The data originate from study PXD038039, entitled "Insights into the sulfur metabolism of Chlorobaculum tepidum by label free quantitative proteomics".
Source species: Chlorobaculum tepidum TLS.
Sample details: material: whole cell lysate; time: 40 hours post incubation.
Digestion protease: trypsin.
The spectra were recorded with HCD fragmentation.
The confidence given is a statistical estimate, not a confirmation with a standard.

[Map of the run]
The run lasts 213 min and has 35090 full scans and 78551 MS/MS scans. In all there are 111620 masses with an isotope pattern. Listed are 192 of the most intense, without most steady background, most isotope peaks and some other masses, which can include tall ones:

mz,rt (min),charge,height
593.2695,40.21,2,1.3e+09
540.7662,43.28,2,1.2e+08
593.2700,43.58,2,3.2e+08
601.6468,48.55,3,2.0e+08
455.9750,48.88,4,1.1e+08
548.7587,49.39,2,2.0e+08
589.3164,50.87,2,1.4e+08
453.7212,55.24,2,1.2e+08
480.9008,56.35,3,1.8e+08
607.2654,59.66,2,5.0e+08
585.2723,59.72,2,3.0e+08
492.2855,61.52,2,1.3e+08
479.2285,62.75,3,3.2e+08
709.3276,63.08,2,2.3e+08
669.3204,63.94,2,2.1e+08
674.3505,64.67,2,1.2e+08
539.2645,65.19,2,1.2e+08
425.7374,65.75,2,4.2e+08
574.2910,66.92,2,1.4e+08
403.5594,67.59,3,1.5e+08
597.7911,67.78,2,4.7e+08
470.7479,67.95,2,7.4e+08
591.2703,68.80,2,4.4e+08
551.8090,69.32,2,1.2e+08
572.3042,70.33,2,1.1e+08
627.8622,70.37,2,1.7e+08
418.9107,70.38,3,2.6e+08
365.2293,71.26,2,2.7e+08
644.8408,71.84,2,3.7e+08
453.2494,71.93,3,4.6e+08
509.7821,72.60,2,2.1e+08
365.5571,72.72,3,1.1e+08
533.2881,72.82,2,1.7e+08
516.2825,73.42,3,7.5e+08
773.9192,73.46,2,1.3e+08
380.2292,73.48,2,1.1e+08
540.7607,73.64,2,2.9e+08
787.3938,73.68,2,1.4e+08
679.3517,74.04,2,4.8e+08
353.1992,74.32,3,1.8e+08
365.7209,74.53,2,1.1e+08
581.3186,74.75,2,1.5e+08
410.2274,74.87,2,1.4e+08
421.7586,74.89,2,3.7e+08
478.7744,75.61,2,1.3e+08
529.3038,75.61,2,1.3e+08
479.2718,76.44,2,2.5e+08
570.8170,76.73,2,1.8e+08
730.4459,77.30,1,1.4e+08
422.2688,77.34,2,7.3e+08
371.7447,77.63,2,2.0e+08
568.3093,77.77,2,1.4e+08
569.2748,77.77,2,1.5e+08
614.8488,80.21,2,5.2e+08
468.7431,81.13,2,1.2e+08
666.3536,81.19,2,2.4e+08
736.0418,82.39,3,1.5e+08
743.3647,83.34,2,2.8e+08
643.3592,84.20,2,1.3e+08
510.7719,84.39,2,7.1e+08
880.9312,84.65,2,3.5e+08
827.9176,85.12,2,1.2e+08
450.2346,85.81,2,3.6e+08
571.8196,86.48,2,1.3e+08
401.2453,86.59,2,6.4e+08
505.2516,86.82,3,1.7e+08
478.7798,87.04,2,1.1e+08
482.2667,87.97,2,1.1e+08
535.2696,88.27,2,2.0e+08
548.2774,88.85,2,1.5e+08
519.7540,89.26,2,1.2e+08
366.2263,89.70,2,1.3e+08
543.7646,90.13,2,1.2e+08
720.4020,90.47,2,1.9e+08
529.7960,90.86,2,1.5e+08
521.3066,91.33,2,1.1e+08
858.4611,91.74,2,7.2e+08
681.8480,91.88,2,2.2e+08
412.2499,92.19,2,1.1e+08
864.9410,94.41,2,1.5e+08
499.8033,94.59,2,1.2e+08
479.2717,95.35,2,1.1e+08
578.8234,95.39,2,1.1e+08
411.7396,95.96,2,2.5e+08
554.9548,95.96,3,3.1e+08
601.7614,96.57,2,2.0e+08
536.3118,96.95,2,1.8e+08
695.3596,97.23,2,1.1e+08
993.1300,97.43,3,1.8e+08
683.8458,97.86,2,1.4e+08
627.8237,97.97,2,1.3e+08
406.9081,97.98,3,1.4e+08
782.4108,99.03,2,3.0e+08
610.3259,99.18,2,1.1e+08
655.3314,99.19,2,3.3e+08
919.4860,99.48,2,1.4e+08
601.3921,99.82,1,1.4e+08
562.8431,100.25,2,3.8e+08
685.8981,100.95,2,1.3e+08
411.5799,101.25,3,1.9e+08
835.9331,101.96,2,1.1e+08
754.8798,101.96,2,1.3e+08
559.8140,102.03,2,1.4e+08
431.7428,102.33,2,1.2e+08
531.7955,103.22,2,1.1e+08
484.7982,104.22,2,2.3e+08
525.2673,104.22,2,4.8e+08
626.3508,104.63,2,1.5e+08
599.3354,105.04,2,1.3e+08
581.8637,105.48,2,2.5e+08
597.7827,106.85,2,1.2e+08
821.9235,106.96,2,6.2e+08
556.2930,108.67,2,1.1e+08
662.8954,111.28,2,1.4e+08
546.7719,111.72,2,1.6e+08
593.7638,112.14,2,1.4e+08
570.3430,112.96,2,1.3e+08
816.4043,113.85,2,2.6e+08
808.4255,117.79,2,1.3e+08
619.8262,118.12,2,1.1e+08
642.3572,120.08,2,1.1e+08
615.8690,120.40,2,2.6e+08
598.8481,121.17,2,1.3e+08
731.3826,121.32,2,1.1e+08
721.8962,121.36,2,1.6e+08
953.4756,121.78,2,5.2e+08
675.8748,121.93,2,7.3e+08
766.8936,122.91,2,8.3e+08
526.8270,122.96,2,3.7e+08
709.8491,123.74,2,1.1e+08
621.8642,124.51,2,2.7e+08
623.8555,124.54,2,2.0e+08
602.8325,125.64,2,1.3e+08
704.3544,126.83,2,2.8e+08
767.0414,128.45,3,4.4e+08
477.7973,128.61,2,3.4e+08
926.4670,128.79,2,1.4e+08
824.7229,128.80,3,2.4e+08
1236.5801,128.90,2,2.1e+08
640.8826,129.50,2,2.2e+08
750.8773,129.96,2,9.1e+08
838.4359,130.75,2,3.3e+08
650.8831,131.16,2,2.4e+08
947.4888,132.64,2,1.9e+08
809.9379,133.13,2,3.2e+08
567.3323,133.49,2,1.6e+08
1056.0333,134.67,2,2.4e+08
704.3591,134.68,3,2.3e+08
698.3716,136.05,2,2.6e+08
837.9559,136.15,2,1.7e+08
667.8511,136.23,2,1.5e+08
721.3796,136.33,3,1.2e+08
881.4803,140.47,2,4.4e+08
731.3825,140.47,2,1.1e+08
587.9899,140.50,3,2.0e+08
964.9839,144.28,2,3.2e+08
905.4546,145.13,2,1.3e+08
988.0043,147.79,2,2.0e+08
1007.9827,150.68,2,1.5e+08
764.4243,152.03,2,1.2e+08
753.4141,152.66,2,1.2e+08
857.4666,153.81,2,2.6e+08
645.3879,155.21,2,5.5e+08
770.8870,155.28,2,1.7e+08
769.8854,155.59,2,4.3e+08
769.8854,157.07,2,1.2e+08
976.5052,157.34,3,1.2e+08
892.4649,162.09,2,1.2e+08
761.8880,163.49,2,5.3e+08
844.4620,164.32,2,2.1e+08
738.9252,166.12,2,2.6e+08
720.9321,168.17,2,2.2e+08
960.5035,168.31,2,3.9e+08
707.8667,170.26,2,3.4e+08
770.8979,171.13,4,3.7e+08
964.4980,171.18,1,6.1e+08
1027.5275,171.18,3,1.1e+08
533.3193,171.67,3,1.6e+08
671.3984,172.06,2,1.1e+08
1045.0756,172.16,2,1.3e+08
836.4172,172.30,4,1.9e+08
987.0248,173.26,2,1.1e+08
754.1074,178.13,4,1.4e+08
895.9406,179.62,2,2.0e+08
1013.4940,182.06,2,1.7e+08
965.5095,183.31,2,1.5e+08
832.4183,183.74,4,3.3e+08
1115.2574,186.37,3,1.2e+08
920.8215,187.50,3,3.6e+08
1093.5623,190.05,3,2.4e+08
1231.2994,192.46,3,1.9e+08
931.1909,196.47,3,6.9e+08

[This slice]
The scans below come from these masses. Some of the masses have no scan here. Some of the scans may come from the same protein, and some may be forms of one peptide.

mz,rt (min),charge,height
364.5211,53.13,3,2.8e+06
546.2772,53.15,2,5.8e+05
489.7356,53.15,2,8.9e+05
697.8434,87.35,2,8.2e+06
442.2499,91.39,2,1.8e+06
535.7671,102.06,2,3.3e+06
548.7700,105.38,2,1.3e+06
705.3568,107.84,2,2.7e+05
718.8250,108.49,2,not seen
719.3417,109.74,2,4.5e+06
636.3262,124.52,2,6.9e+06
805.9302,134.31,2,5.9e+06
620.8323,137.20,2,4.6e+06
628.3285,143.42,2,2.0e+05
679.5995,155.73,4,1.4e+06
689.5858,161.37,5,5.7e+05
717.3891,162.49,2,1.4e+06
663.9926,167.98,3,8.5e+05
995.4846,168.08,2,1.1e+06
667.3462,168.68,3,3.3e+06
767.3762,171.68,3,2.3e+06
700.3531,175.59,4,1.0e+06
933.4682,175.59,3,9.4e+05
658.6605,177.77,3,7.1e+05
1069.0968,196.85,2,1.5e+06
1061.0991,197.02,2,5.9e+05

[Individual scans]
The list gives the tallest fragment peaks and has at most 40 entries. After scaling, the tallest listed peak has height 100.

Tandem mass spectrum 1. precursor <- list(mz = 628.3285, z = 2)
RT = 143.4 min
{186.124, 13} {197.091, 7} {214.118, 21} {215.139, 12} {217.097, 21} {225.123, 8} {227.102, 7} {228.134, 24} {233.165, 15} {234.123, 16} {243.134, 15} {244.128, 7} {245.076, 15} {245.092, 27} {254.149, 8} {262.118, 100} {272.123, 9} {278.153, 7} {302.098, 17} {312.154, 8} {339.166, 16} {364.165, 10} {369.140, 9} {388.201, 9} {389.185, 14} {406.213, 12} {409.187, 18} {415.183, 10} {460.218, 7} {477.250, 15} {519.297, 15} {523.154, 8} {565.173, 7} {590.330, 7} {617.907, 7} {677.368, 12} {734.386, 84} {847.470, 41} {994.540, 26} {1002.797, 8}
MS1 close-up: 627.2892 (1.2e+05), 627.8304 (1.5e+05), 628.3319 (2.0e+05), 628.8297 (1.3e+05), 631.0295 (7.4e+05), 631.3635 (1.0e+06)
Candidate: FNFIGSALQMK (confidence 99%)
Protein: Uncharacterized protein (CT1314, Q8KCU6)
Annotated peaks:
m/z 278.15: y2
m/z 406.21: y3
m/z 519.30: y4
m/z 590.33: y5
m/z 677.37: y6
m/z 734.39: y7
m/z 847.47: y8
m/z 994.54: y9
m/z 262.12: b2
m/z 409.19: b3
m/z 388.20: y3-H2O
m/z 389.19: y3-NH3
m/z 245.09: b2-NH3
m/z 234.12: a2

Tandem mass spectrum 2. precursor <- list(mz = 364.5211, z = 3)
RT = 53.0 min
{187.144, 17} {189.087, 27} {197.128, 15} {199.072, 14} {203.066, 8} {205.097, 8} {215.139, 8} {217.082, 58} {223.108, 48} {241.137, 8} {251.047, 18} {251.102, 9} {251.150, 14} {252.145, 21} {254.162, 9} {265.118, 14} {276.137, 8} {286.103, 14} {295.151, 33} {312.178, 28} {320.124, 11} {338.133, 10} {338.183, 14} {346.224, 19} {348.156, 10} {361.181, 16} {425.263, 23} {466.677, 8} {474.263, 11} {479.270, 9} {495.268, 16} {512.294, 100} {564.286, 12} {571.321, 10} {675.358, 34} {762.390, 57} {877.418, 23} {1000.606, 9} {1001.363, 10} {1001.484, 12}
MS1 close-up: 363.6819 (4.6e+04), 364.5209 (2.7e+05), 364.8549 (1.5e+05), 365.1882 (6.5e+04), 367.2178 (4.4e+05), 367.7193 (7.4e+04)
Candidate: ITDSYSLHR (confidence 99%)
Protein: CRISPR-associated protein, CT1974 family (CT1974, Q8KB24)
Annotated peaks:
m/z 312.18: y2
m/z 425.26: y3
m/z 512.29: y4
m/z 675.36: y5
m/z 338.18: y5(2+)
m/z 762.39: y6
m/z 877.42: y7
m/z 215.14: b2
m/z 295.15: y2-NH3
m/z 495.27: y4-NH3
m/z 197.13: b2-H2O
m/z 187.14: a2
m/z 189.09: internal-TD-CO
m/z 199.07: internal-TD-H2O
m/z 203.07: internal-DS
m/z 217.08: internal-TD
m/z 223.11: internal-SY-CO
m/z 251.10: internal-SY
m/z 251.15: internal-LH
m/z 320.12: internal-SYS-H2O
m/z 338.13: internal-SYS

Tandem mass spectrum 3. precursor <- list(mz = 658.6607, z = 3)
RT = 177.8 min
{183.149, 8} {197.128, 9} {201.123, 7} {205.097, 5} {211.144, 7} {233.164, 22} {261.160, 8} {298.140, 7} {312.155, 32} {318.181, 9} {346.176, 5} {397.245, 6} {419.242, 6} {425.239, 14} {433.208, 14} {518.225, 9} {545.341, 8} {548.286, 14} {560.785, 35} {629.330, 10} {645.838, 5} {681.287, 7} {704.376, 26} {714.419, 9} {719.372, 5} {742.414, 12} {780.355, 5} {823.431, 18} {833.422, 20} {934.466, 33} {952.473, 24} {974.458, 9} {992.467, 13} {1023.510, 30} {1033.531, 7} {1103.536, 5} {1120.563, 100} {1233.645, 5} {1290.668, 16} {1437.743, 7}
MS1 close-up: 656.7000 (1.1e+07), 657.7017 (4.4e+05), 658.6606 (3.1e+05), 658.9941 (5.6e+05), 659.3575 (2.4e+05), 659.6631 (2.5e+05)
Candidate: FIPGFTDYVTEGVEMLR (confidence 90%)
Protein: Uncharacterized protein (CT1314, Q8KCU6)
Annotated peaks:
m/z 419.24: y3
m/z 548.29: y4
m/z 704.38: y6
m/z 833.42: y7
m/z 934.47: y8
m/z 1033.53: y9
m/z 261.16: b2
m/z 233.16: a2
m/z 518.23: internal-PGFTD
m/z 681.29: internal-PGFTDY

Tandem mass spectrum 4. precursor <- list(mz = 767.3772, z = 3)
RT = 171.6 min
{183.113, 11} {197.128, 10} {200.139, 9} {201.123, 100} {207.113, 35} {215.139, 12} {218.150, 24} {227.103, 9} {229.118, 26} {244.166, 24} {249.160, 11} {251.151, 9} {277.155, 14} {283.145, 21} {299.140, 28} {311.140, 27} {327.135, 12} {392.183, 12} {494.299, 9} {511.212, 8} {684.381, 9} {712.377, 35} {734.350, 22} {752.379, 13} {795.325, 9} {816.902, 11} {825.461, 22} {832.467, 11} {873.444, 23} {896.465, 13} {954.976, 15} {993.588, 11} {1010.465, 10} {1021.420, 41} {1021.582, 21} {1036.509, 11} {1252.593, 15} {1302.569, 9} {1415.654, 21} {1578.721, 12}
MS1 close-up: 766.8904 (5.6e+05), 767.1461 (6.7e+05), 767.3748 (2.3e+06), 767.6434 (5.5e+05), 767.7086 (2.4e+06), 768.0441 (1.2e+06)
Candidate: DIYYLEYGEDRFIEYLAK (confidence 90%)
Protein: Uncharacterized protein (CT1314, Q8KCU6)
Annotated peaks:
m/z 218.15: y2
m/z 494.30: y4
m/z 752.38: y12(2+)
m/z 816.90: y13(2+)
m/z 873.44: y14(2+)
m/z 954.98: y15(2+)
m/z 1036.51: y16(2+)
m/z 229.12: b2
m/z 392.18: b3
m/z 200.14: y2-H2O
m/z 1021.58: y8-H2O
m/z 201.12: a2

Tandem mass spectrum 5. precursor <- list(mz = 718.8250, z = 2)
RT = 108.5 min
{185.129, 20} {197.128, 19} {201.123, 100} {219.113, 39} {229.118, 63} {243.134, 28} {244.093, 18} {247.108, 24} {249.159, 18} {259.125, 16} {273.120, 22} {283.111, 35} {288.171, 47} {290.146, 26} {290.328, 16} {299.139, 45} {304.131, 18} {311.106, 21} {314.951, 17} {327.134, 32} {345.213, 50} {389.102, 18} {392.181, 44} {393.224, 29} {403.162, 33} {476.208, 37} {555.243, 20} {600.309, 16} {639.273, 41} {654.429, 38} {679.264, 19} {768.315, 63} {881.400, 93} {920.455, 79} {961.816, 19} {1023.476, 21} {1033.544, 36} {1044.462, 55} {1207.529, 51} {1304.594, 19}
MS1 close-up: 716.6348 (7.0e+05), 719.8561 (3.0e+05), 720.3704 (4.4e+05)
Candidate: DIYYLEYGEDR selected as M+1 (confidence 99%)
Protein: Uncharacterized protein (CT1314, Q8KCU6)
Annotated peaks:
m/z 290.15: y2
m/z 476.21: y4
m/z 639.27: y5
m/z 768.32: y6
m/z 881.40: y7
m/z 1044.46: y8
m/z 1207.53: y9
m/z 229.12: b2
m/z 392.18: b3
m/z 555.24: b4
m/z 273.12: y2-NH3
m/z 201.12: a2
m/z 243.13: internal-LE
m/z 299.14: internal-YY-CO
m/z 327.13: internal-YY

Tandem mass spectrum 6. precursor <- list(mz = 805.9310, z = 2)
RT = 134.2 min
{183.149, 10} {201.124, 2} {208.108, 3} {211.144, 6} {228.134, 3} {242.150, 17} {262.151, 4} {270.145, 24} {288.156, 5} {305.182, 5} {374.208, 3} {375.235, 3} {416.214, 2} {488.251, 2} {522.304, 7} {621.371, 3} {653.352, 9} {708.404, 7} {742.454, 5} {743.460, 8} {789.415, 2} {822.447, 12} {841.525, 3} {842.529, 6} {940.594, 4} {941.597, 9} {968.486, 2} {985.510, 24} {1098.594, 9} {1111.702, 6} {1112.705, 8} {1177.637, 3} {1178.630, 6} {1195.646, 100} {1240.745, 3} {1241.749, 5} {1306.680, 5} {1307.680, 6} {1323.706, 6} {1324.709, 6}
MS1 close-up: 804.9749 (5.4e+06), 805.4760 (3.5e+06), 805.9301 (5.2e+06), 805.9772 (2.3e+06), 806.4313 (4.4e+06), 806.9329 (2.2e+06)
Candidate: SSIQPIYNSVFLSR (confidence 99%)
Protein: Uncharacterized protein (CT1314, Q8KCU6)
Annotated peaks:
m/z 262.15: y2
m/z 375.24: y3
m/z 522.30: y4
m/z 621.37: y5
m/z 708.40: y6
m/z 822.45: y7
m/z 985.51: y8
m/z 1098.59: y9
m/z 1195.65: y10
m/z 1323.71: y11
m/z 288.16: b3
m/z 416.21: b4
m/z 789.42: b7
m/z 968.49: y8-NH3
m/z 1177.64: y10-H2O
m/z 1178.63: y10-NH3
m/z 1306.68: y11-NH3
m/z 653.35: y11-H2O(2+)
m/z 270.15: b3-H2O
m/z 183.15: internal-PI-CO
m/z 201.12: internal-SI
m/z 211.14: internal-PI
m/z 242.15: internal-IQ
m/z 374.21: internal-PIY
m/z 488.25: internal-PIYN
m/z 1307.68: y11-NH3 13C
m/z 1324.71: y11 13C

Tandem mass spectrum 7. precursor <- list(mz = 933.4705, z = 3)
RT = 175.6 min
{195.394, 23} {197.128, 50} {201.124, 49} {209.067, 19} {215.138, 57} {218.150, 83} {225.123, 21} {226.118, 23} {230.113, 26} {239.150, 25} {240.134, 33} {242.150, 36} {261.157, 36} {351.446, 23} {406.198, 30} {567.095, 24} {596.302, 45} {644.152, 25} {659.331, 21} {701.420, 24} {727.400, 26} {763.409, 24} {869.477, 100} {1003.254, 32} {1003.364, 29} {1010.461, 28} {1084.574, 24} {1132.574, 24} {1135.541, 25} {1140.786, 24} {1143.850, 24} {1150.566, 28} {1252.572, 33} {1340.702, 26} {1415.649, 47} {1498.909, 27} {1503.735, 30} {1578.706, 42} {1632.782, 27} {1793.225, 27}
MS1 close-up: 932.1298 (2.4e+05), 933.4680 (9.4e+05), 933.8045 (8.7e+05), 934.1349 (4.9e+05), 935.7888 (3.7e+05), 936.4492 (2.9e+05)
Candidate: ELQKDIYYLEYGEDRFIEYLAK (confidence 90%)
Protein: Uncharacterized protein (CT1314, Q8KCU6)
Annotated peaks:
m/z 218.15: y2
m/z 1340.70: y11
m/z 1503.74: y12
m/z 1632.78: y13
m/z 1150.57: y18(2+)
m/z 727.40: b6
m/z 201.12: y2-NH3
m/z 225.12: b2-H2O
m/z 596.30: b5-H2O
m/z 215.14: a2
m/z 406.20: internal-YLE

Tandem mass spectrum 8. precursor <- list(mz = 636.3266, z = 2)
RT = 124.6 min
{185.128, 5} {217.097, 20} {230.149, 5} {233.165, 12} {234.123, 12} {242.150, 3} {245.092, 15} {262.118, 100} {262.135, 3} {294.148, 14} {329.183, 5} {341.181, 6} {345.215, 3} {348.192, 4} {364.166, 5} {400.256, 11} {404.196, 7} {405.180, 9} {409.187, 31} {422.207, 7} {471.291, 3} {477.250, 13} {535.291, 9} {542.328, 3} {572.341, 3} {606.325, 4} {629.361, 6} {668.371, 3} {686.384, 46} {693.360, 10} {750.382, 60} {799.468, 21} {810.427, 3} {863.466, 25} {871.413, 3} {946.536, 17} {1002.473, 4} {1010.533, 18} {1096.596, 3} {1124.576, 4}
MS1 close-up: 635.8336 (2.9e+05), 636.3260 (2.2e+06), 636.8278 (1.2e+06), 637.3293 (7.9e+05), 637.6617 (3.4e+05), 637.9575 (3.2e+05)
Relative to scan 1, the neutral mass is about 16.00 Da heavier. Recurring here: scan 1's b2 and b3. Moved by the same mass: that scan's y2 to 294.15, y3 to 422.21, y4 to 535.29, y5 to 606.33, y6 to 693.36.
Candidate: FNFIGSALQM[Oxidation]K (confidence 99%)
Protein: Uncharacterized protein (CT1314, Q8KCU6)
Annotated peaks:
m/z 294.15: y2
m/z 422.21: y3
m/z 535.29: y4
m/z 606.33: y5
m/z 693.36: y6
m/z 750.38: y7
m/z 863.47: y8
m/z 1010.53: y9
m/z 1124.58: y10
m/z 262.12: b2
m/z 409.19: b3
m/z 230.15: y2-CH4SO
m/z 404.20: y3-H2O
m/z 405.18: y3-NH3
m/z 471.29: y4-CH4SO
m/z 542.33: y5-CH4SO
m/z 629.36: y6-CH4SO
m/z 686.38: y7-CH4SO
m/z 799.47: y8-CH4SO
m/z 946.54: y9-CH4SO
m/z 245.09: b2-NH3
m/z 234.12: a2
m/z 185.13: internal-AL
m/z 242.15: internal-LQ
m/z 329.18: internal-IGSA

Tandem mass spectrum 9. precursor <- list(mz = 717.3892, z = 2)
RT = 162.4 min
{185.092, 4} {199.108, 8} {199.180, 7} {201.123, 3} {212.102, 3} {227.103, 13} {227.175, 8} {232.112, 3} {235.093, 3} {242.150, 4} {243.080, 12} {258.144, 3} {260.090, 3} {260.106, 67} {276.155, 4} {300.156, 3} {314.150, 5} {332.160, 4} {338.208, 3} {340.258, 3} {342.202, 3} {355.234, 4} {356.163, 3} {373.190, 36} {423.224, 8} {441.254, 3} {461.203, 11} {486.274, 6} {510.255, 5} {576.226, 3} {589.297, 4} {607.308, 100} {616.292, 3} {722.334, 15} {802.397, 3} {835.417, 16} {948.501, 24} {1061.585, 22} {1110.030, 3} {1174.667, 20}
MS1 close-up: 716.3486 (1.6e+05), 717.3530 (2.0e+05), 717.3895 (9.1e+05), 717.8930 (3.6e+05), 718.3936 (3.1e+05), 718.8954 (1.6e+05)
Candidate: MQLLLLDPSFEK (confidence 99%)
Protein: Uncharacterized protein (CT1314, Q8KCU6)
Annotated peaks:
m/z 276.16: y2
m/z 423.22: y3
m/z 510.26: y4
m/z 607.31: y5
m/z 722.33: y6
m/z 835.42: y7
m/z 948.50: y8
m/z 1061.59: y9
m/z 1174.67: y10
m/z 260.11: b2
m/z 373.19: b3
m/z 486.27: b4
m/z 258.14: y2-H2O
m/z 589.30: y5-H2O
m/z 243.08: b2-NH3
m/z 356.16: b3-NH3
m/z 232.11: a2
m/z 185.09: internal-PS
m/z 199.18: internal-LL-CO
m/z 227.18: internal-LL
m/z 242.15: internal-QL
m/z 314.15: internal-PSF-H2O
m/z 332.16: internal-PSF
m/z 340.26: internal-LLL
m/z 342.20: internal-LLD
m/z 355.23: internal-QLL
m/z 461.20: internal-PSFE

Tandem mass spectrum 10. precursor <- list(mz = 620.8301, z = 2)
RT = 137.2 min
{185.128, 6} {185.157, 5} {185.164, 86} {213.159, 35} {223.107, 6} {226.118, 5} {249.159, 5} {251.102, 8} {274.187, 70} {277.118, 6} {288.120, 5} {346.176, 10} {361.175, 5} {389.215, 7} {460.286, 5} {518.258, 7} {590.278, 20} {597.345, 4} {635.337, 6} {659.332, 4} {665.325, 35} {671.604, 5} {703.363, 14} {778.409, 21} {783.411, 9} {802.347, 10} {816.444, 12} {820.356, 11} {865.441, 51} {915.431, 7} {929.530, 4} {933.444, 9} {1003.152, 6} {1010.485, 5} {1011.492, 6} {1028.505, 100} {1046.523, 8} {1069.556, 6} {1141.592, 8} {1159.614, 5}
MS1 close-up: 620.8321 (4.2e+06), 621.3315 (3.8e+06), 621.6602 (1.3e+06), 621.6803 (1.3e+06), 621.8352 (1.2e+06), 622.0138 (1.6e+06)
Candidate: VIYSLFEDVR (confidence 99%)
Protein: CRISPR-associated protein, CT1974 family (CT1974, Q8KB24)
Annotated peaks:
m/z 274.19: y2
m/z 389.22: y3
m/z 518.26: y4
m/z 665.33: y5
m/z 778.41: y6
m/z 865.44: y7
m/z 1028.51: y8
m/z 1141.59: y9
m/z 213.16: b2
m/z 1010.49: y8-H2O
m/z 185.16: a2
m/z 223.11: internal-YS-CO
m/z 251.10: internal-YS
m/z 277.12: internal-FE
m/z 1011.49: y8-H2O 13C
Likely co-fragmented peptide: ESGNRFEILLIGQEEK/3 at m/z 621.33, with y5 590.28, y6 703.36, y7 816.44, b7 820.36, y8 929.53, b8 933.44, b9 1046.52, b10 1159.61

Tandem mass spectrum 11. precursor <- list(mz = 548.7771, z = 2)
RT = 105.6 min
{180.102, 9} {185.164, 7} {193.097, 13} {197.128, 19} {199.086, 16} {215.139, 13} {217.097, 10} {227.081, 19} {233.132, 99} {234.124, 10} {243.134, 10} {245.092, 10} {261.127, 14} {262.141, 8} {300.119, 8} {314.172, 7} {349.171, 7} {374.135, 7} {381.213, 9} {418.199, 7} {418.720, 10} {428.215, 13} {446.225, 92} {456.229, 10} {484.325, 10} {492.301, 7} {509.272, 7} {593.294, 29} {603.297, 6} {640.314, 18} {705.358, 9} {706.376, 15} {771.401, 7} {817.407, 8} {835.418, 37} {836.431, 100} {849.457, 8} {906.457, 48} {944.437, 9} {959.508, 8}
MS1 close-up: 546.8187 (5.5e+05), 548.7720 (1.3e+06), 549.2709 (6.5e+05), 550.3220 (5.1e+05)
Candidate: M[Oxidation]LPVMQFSK (confidence 85%)
Protein: CRISPR-associated protein, CT1974 family (CT1974, Q8KB24)
Annotated peaks:
m/z 381.21: y3
m/z 509.27: y4
m/z 640.31: y5
m/z 836.43: y7
m/z 418.72: y7(2+)
m/z 261.13: b2
m/z 197.13: b2-CH4SO
m/z 233.13: a2
m/z 456.23: internal-PVMQ
m/z 603.30: internal-PVMQF

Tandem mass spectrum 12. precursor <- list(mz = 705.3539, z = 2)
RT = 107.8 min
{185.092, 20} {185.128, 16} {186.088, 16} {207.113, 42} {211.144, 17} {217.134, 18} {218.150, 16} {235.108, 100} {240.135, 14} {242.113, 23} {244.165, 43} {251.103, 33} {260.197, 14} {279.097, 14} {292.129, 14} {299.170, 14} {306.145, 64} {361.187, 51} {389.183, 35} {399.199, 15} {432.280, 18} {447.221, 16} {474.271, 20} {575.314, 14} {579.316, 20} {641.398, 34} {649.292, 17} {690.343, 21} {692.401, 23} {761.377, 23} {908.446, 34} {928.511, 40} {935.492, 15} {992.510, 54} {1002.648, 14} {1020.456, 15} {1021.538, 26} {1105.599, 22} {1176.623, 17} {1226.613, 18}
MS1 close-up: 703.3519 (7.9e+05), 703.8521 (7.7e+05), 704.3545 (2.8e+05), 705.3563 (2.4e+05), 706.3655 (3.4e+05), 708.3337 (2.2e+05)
Candidate: PSGFLFADKGGDAK (confidence 99%)
Protein: CRISPR-associated protein, CT1974 family (CT1974, Q8KB24)
Annotated peaks:
m/z 218.15: y2
m/z 447.22: y5
m/z 575.31: y6
m/z 690.34: y7
m/z 761.38: y8
m/z 908.45: y9
m/z 1021.54: y10
m/z 185.09: b2
m/z 242.11: b3
m/z 389.18: b4
m/z 361.19: a4
m/z 292.13: internal-SGF

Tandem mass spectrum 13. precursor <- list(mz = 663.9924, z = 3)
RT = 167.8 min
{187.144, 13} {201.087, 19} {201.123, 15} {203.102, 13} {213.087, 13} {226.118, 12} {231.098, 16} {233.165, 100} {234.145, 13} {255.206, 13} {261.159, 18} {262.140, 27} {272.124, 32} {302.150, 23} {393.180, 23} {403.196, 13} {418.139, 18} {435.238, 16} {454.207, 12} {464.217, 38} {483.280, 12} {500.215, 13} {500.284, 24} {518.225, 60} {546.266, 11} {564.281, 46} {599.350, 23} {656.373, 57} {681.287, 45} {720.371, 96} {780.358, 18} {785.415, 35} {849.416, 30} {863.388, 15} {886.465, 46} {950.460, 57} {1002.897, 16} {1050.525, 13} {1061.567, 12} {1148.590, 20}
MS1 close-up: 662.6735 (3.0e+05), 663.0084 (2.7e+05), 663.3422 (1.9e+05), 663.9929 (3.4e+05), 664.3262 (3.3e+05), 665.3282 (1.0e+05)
Relative to scan 3, this peptide measures about 16.00 Da heavier. Recurring here: scan 3's b2. Moved by the same mass: that scan's y3 to 435.24, y4 to 564.28, y6 to 720.37, y7 to 849.42, y8 to 950.46.
Candidate: FIPGFTDYVTEGVEM[Oxidation]LR (confidence 90%)
Protein: Uncharacterized protein (CT1314, Q8KCU6)
Annotated peaks:
m/z 435.24: y3
m/z 564.28: y4
m/z 720.37: y6
m/z 849.42: y7
m/z 950.46: y8
m/z 261.16: b2
m/z 500.28: y4-CH4SO
m/z 546.27: y4-H2O
m/z 599.35: y5-CH4SO
m/z 656.37: y6-CH4SO
m/z 785.42: y7-CH4SO
m/z 886.47: y8-CH4SO
m/z 1148.59: y10-CH4SO
m/z 233.17: a2
m/z 302.15: internal-PGF
m/z 403.20: internal-PGFT
m/z 518.23: internal-PGFTD
m/z 681.29: internal-PGFTDY

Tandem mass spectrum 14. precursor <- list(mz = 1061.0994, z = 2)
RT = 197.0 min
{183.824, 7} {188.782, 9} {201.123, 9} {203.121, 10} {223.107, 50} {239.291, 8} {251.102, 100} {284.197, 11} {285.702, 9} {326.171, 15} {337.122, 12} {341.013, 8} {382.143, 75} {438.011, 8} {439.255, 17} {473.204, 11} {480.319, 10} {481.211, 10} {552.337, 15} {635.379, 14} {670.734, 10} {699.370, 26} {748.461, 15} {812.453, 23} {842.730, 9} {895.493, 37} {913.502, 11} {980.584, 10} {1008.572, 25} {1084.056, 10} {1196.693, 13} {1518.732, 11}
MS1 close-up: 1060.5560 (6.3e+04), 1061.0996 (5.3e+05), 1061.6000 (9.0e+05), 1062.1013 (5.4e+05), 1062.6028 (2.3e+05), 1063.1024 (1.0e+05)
Candidate: SYMVPYPDILLTILGLLSL (confidence 60%)
Protein: Uncharacterized protein (CT1314, Q8KCU6), if the peptide is right
Annotated peaks:
m/z 251.10: b2
m/z 382.14: b3
m/z 481.21: b4
m/z 201.12: y2-H2O
m/z 223.11: a2
m/z 284.20: internal-ILG
m/z 326.17: internal-PDI
m/z 439.26: internal-PDIL
m/z 473.20: internal-PYPD
m/z 552.34: internal-PDILL
m/z 699.37: internal-PYPDIL

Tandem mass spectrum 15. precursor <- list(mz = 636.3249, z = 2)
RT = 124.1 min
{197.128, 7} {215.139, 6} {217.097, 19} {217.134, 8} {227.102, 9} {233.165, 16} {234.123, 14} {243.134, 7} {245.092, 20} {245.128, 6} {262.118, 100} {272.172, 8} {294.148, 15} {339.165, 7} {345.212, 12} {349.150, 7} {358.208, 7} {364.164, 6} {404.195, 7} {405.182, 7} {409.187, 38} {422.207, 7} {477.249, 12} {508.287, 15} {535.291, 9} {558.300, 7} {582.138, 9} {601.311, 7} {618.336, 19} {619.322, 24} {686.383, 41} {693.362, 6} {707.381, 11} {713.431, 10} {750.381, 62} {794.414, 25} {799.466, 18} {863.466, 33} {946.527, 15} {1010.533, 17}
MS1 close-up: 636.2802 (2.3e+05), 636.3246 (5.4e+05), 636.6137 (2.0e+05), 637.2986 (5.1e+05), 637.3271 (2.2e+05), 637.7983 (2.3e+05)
Same precursor as scan 8. Recurring here: scan 8's b3, y2, y3, y4, y6, y7, y8 and y9.
Candidate: FNFIGSALQM[Oxidation]K (confidence 99%)
Protein: Uncharacterized protein (CT1314, Q8KCU6)
Annotated peaks:
m/z 294.15: y2
m/z 422.21: y3
m/z 535.29: y4
m/z 693.36: y6
m/z 750.38: y7
m/z 863.47: y8
m/z 1010.53: y9
m/z 262.12: b2
m/z 409.19: b3
m/z 358.21: y3-CH4SO
m/z 404.20: y3-H2O
m/z 405.18: y3-NH3
m/z 686.38: y7-CH4SO
m/z 799.47: y8-CH4SO
m/z 245.09: b2-NH3
m/z 234.12: a2

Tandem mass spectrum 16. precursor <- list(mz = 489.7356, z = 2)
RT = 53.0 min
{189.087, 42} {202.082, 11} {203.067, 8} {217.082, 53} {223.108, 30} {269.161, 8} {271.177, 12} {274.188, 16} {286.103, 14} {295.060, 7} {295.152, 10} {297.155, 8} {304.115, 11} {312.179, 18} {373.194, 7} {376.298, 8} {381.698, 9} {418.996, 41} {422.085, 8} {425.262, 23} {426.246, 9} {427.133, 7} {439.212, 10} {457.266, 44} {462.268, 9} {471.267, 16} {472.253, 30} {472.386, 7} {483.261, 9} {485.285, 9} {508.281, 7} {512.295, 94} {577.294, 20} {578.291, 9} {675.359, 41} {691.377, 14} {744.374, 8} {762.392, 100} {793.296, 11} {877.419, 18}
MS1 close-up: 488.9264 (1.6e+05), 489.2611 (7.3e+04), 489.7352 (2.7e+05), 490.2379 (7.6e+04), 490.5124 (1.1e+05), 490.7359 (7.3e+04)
Compared with scan 2, the neutral mass is about 113.08 Da lighter. The two peak together, so the shorter may have broken off the longer in the ion source. Recurring here: scan 2's y2, y3, y4, y5, y6 and y7.
Candidate: TDSYSLHR (confidence 99%)
Protein: CRISPR-associated protein, CT1974 family (CT1974, Q8KB24)
Annotated peaks:
m/z 312.18: y2
m/z 425.26: y3
m/z 512.30: y4
m/z 675.36: y5
m/z 762.39: y6
m/z 381.70: y6(2+)
m/z 877.42: y7
m/z 439.21: y7(2+)
m/z 217.08: b2
m/z 304.12: b3
m/z 295.15: y2-NH3
m/z 744.37: y6-H2O
m/z 286.10: b3-H2O
m/z 189.09: a2
m/z 203.07: internal-DS

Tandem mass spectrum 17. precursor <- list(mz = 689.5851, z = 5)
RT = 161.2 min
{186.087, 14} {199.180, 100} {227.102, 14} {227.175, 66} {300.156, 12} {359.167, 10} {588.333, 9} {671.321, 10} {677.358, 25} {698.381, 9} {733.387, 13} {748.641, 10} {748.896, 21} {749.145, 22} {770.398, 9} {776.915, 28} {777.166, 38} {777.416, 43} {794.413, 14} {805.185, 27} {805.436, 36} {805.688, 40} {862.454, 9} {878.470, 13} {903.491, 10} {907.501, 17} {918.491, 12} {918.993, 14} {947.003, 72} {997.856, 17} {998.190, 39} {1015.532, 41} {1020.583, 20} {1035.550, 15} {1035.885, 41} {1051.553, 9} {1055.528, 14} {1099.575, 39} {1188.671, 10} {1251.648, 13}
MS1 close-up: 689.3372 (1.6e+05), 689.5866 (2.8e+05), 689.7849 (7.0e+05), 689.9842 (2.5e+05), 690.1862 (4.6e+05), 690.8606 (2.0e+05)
Candidate: ILILSDRPPLQPAHGELVSRPVPEEFLQHR (confidence 90%)
Protein: CRISPR-associated protein, CT1974 family (CT1974, Q8KB24)
Annotated peaks:
m/z 1055.53: y8
m/z 1251.65: y10
m/z 918.49: y15(2+)
m/z 947.00: y16(2+)
m/z 1015.53: y17(2+)
m/z 677.36: y17(3+)
m/z 1099.58: y19(2+)
m/z 733.39: y19(3+)
m/z 878.47: y23(3+)
m/z 997.86: y26(3+)
m/z 1035.55: y27(3+)
m/z 227.18: b2
m/z 199.18: a2
m/z 227.10: internal-PE
m/z 300.16: internal-GEL
m/z 359.17: internal-SDR
m/z 918.99: y15(2+) 13C
m/z 998.19: y26(3+) 13C
m/z 1035.89: y27(3+) 13C

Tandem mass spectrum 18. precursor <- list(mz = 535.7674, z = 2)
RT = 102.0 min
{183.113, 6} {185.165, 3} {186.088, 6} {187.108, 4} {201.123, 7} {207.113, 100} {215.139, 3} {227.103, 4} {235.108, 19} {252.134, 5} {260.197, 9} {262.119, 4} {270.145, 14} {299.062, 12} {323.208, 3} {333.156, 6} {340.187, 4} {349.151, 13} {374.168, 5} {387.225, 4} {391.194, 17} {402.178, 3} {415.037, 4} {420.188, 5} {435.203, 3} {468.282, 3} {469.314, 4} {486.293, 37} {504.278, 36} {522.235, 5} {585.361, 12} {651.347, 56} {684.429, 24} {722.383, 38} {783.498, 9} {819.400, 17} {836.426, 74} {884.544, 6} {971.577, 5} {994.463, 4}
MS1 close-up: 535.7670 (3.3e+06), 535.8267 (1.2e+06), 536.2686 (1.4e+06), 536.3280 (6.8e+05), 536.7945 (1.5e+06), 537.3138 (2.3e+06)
Candidate: SFNAFITDR (confidence 99%)
Protein: Uncharacterized protein (CT1314, Q8KCU6)
Annotated peaks:
m/z 391.19: y3
m/z 504.28: y4
m/z 651.35: y5
m/z 722.38: y6
m/z 836.43: y7
m/z 235.11: b2
m/z 349.15: b3
m/z 420.19: b4
m/z 374.17: y3-NH3
m/z 819.40: y7-NH3
m/z 402.18: b4-H2O
m/z 207.11: a2
m/z 186.09: internal-NA
m/z 215.14: internal-IT
m/z 262.12: internal-FN
m/z 333.16: internal-FNA

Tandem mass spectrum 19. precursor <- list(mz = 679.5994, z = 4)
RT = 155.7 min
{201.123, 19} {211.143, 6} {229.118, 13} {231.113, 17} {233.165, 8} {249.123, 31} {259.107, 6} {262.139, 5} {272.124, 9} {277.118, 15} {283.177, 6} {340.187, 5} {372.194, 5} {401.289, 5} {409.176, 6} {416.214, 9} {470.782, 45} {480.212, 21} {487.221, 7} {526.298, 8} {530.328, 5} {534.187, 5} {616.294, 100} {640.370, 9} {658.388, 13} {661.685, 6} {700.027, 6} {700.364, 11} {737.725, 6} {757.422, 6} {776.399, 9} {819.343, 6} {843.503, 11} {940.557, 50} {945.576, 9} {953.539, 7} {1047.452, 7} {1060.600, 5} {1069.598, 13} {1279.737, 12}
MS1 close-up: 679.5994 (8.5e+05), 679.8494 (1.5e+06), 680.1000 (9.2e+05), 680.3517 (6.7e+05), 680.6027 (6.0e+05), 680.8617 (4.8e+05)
Candidate: EFIDIDGQFHSFPIEPGKQELIR (confidence 99%)
Protein: Uncharacterized protein (CT1314, Q8KCU6)
Annotated peaks:
m/z 401.29: y3
m/z 530.33: y4
m/z 658.39: y5
m/z 843.50: y7
m/z 940.56: y8
m/z 470.78: y8(2+)
m/z 1069.60: y9
m/z 1279.74: y11
m/z 640.37: y11(2+)
m/z 757.42: y13(2+)
m/z 661.69: y17(3+)
m/z 700.03: y18(3+)
m/z 737.73: y19(3+)
m/z 277.12: b2
m/z 526.30: y9-H2O(2+)
m/z 259.11: b2-H2O
m/z 372.19: b3-H2O
m/z 487.22: b4-H2O
m/z 249.12: a2
m/z 201.12: internal-ID-CO
m/z 211.14: internal-PI
m/z 229.12: internal-ID
m/z 283.18: internal-PGK
m/z 340.19: internal-PIE
m/z 700.36: y18(3+) 13C

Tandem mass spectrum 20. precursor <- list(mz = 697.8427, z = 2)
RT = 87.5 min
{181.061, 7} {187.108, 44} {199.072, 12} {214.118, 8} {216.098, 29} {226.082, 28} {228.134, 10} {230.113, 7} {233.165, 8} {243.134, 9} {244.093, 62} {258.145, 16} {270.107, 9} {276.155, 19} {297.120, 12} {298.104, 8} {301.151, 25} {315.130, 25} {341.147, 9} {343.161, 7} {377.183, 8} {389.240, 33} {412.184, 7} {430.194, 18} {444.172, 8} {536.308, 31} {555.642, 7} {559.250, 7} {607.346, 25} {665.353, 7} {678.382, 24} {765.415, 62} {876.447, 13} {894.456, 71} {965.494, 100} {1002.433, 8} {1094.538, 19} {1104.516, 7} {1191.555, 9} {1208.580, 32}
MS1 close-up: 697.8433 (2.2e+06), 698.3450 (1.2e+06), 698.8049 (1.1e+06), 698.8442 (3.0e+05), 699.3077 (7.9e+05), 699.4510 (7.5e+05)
Candidate: SVNEAESAAFLEK (confidence 99%)
Protein: Uncharacterized protein (CT1314, Q8KCU6)
Annotated peaks:
m/z 276.16: y2
m/z 389.24: y3
m/z 536.31: y4
m/z 607.35: y5
m/z 678.38: y6
m/z 765.42: y7
m/z 894.46: y8
m/z 965.49: y9
m/z 1094.54: y10
m/z 1208.58: y11
m/z 187.11: b2
m/z 301.15: b3
m/z 430.19: b4
m/z 258.15: y2-H2O
m/z 876.45: y8-H2O
m/z 1191.56: y11-NH3
m/z 412.18: b4-H2O
m/z 214.12: internal-VN
m/z 216.10: internal-NE-CO
m/z 226.08: internal-NE-H2O
m/z 230.11: internal-SAA
m/z 243.13: internal-LE
m/z 244.09: internal-NE
m/z 297.12: internal-NEA-H2O
m/z 315.13: internal-NEA
m/z 343.16: internal-VNE
m/z 377.18: internal-SAAF
m/z 444.17: internal-NEAE

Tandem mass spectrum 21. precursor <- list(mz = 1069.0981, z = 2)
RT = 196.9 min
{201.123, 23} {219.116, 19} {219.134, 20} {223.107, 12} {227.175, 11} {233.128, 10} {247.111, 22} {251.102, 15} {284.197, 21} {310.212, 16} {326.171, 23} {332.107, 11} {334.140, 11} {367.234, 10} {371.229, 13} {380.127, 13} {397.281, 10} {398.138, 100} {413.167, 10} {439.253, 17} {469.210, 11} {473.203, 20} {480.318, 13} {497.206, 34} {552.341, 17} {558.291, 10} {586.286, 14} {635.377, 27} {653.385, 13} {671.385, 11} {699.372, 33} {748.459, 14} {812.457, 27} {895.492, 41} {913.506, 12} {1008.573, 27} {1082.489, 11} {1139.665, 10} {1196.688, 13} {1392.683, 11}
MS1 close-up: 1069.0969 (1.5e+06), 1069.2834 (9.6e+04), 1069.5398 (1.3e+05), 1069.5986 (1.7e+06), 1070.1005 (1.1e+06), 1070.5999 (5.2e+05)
Candidate: SYM[Oxidation]VPYPDILLTILGLLSL (confidence 90%)
Protein: Uncharacterized protein (CT1314, Q8KCU6)
Annotated peaks:
m/z 219.13: y2
m/z 251.10: b2
m/z 398.14: b3
m/z 497.21: b4
m/z 1082.49: b9
m/z 201.12: y2-H2O
m/z 334.14: b3-CH4SO
m/z 380.13: b3-H2O
m/z 223.11: a2
m/z 469.21: a4
m/z 284.20: internal-ILG
m/z 326.17: internal-PDI
m/z 371.23: internal-GLLS
m/z 397.28: internal-ILGL
m/z 439.25: internal-PDIL
m/z 473.20: internal-PYPD
m/z 552.34: internal-PDILL
m/z 586.29: internal-PYPDI
m/z 653.39: internal-PDILLT
m/z 699.37: internal-PYPDIL

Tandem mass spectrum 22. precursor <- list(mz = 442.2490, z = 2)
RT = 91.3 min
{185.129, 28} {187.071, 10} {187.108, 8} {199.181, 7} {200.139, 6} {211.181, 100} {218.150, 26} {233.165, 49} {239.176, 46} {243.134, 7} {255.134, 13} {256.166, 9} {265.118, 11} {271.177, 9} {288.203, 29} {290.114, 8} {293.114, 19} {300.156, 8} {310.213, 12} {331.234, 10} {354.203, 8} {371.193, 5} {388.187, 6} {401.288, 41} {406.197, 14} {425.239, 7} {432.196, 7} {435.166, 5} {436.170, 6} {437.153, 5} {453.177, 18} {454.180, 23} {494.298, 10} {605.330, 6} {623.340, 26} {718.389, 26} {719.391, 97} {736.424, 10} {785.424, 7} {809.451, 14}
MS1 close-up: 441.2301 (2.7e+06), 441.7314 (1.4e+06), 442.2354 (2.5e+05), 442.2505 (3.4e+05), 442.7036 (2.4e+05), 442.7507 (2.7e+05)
Candidate: FIEYLAK (confidence 99%)
Protein: Uncharacterized protein (CT1314, Q8KCU6)
Annotated peaks:
m/z 218.15: y2
m/z 331.23: y3
m/z 494.30: y4
m/z 623.34: y5
m/z 736.42: y6
m/z 200.14: y2-H2O
m/z 605.33: y5-H2O
m/z 719.39: y6-NH3
m/z 233.17: a2
m/z 388.19: internal-IEY-H2O
m/z 406.20: internal-IEY

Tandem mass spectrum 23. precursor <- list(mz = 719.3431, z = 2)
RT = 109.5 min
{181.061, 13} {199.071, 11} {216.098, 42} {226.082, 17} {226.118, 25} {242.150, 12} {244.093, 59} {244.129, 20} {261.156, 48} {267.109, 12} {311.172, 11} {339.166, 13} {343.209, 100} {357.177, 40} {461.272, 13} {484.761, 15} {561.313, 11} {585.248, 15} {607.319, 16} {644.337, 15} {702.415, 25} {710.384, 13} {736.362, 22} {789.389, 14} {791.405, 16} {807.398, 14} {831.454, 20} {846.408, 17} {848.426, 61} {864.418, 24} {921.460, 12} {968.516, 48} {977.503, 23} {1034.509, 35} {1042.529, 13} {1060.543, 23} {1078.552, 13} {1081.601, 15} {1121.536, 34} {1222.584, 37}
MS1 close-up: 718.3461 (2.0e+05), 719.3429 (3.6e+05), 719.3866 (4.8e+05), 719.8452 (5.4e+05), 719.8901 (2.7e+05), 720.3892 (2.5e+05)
Candidate: SQTSWGFSVDPAR (confidence 99%)
Protein: CRISPR-associated protein, CT1974 family (CT1974, Q8KB24)
Annotated peaks:
m/z 343.21: y3
m/z 644.34: y6
m/z 791.41: y7
m/z 848.43: y8
m/z 1034.51: y9
m/z 1121.54: y10
m/z 1222.58: y11
m/z 216.10: b2
m/z 199.07: b2-NH3

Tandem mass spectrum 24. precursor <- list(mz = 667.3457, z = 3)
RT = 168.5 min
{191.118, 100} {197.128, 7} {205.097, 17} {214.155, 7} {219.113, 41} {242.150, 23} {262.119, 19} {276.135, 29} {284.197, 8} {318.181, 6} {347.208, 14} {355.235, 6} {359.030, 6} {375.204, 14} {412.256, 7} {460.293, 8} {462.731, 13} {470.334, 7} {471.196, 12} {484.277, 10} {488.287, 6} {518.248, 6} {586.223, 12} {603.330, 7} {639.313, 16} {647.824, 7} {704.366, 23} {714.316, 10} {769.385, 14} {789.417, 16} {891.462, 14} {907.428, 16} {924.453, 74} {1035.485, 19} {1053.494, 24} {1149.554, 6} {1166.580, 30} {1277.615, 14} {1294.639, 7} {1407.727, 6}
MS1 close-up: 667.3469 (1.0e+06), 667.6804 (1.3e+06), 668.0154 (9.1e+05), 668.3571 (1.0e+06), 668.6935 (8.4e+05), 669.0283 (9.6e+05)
Candidate: AFGFGLLQIEPLKDNSNH (confidence 99%)
Protein: CRISPR-associated protein, CT1974 family (CT1974, Q8KB24)
Annotated peaks:
m/z 471.20: y4
m/z 586.22: y5
m/z 714.32: y6
m/z 924.45: y8
m/z 462.73: y8(2+)
m/z 1053.49: y9
m/z 1166.58: y10
m/z 1294.64: y11
m/z 647.82: y11(2+)
m/z 1407.73: y12
m/z 704.37: y12(2+)
m/z 789.42: y14(2+)
m/z 891.46: y16(2+)
m/z 219.11: b2
m/z 276.14: b3
m/z 907.43: y8-NH3
m/z 1035.49: y9-H2O
m/z 518.25: y9-H2O(2+)
m/z 1149.55: y10-NH3
m/z 1277.62: y11-NH3
m/z 639.31: y11-NH3(2+)
m/z 191.12: a2
m/z 205.10: internal-FG
m/z 214.16: internal-LQ-CO
m/z 242.15: internal-LQ
m/z 262.12: internal-GFG
m/z 284.20: internal-GLL
m/z 318.18: internal-FGL
m/z 355.24: internal-LLQ
m/z 375.20: internal-GFGL
m/z 412.26: internal-GLLQ
m/z 484.28: internal-LQIE

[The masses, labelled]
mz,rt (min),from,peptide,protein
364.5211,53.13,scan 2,ITDSYSLHR,"CRISPR-associated protein, CT1974 family (Q8KB24)"
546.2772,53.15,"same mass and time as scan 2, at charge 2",ITDSYSLHR,"CRISPR-associated protein, CT1974 family (Q8KB24)"
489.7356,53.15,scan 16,TDSYSLHR,"CRISPR-associated protein, CT1974 family (Q8KB24)"
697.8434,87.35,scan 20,SVNEAESAAFLEK,Uncharacterized protein (Q8KCU6)
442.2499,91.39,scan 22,FIEYLAK,Uncharacterized protein (Q8KCU6)
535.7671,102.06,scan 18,SFNAFITDR,Uncharacterized protein (Q8KCU6)
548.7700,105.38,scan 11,M[Oxidation]LPVMQFSK,"CRISPR-associated protein, CT1974 family (Q8KB24)"
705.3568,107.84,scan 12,PSGFLFADKGGDAK,"CRISPR-associated protein, CT1974 family (Q8KB24)"
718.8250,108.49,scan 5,DIYYLEYGEDR selected as M+1,Uncharacterized protein (Q8KCU6)
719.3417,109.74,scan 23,SQTSWGFSVDPAR,"CRISPR-associated protein, CT1974 family (Q8KB24)"
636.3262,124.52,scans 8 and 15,FNFIGSALQM[Oxidation]K,Uncharacterized protein (Q8KCU6)
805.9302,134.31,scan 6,SSIQPIYNSVFLSR,Uncharacterized protein (Q8KCU6)
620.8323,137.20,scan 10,VIYSLFEDVR,"CRISPR-associated protein, CT1974 family (Q8KB24)"
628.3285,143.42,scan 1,FNFIGSALQMK,Uncharacterized protein (Q8KCU6)
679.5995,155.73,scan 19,EFIDIDGQFHSFPIEPGKQELIR,Uncharacterized protein (Q8KCU6)
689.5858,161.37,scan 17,ILILSDRPPLQPAHGELVSRPVPEEFLQHR,"CRISPR-associated protein, CT1974 family (Q8KB24)"
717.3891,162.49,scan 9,MQLLLLDPSFEK,Uncharacterized protein (Q8KCU6)
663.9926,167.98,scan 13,FIPGFTDYVTEGVEM[Oxidation]LR,Uncharacterized protein (Q8KCU6)
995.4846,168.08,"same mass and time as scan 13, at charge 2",FIPGFTDYVTEGVEM[Oxidation]LR,Uncharacterized protein (Q8KCU6)
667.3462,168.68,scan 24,AFGFGLLQIEPLKDNSNH,"CRISPR-associated protein, CT1974 family (Q8KB24)"
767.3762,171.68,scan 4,DIYYLEYGEDRFIEYLAK,Uncharacterized protein (Q8KCU6)
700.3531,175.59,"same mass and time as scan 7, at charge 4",ELQKDIYYLEYGEDRFIEYLAK,Uncharacterized protein (Q8KCU6)
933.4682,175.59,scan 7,ELQKDIYYLEYGEDRFIEYLAK,Uncharacterized protein (Q8KCU6)
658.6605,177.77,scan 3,FIPGFTDYVTEGVEMLR,Uncharacterized protein (Q8KCU6)
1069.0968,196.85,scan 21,SYM[Oxidation]VPYPDILLTILGLLSL,Uncharacterized protein (Q8KCU6)
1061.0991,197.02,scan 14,SYMVPYPDILLTILGLLSL (uncertain),"Uncharacterized protein (Q8KCU6), if the peptide is right"

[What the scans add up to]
- Scans 1, 3, 4, 5, 6, 7, 8, 9, 13, 15, 18, 19, 20, 21 and 22: 12 peptides of Uncharacterized protein (CT1314, Q8KCU6). These scans cover residues 122-160, 163-171, 184-197, 239-261, 267-289, 303-315 and 424-442 of its 442 residues. Scan 14 may belong here too.
- Scans 2, 10, 11, 12, 16, 17, 23 and 24: 8 peptides of CRISPR-associated protein, CT1974 family (CT1974, Q8KB24). These scans cover residues 18-36, 46-59, 63-92, 129-141, 146-154 and 192-209 of its 209 residues.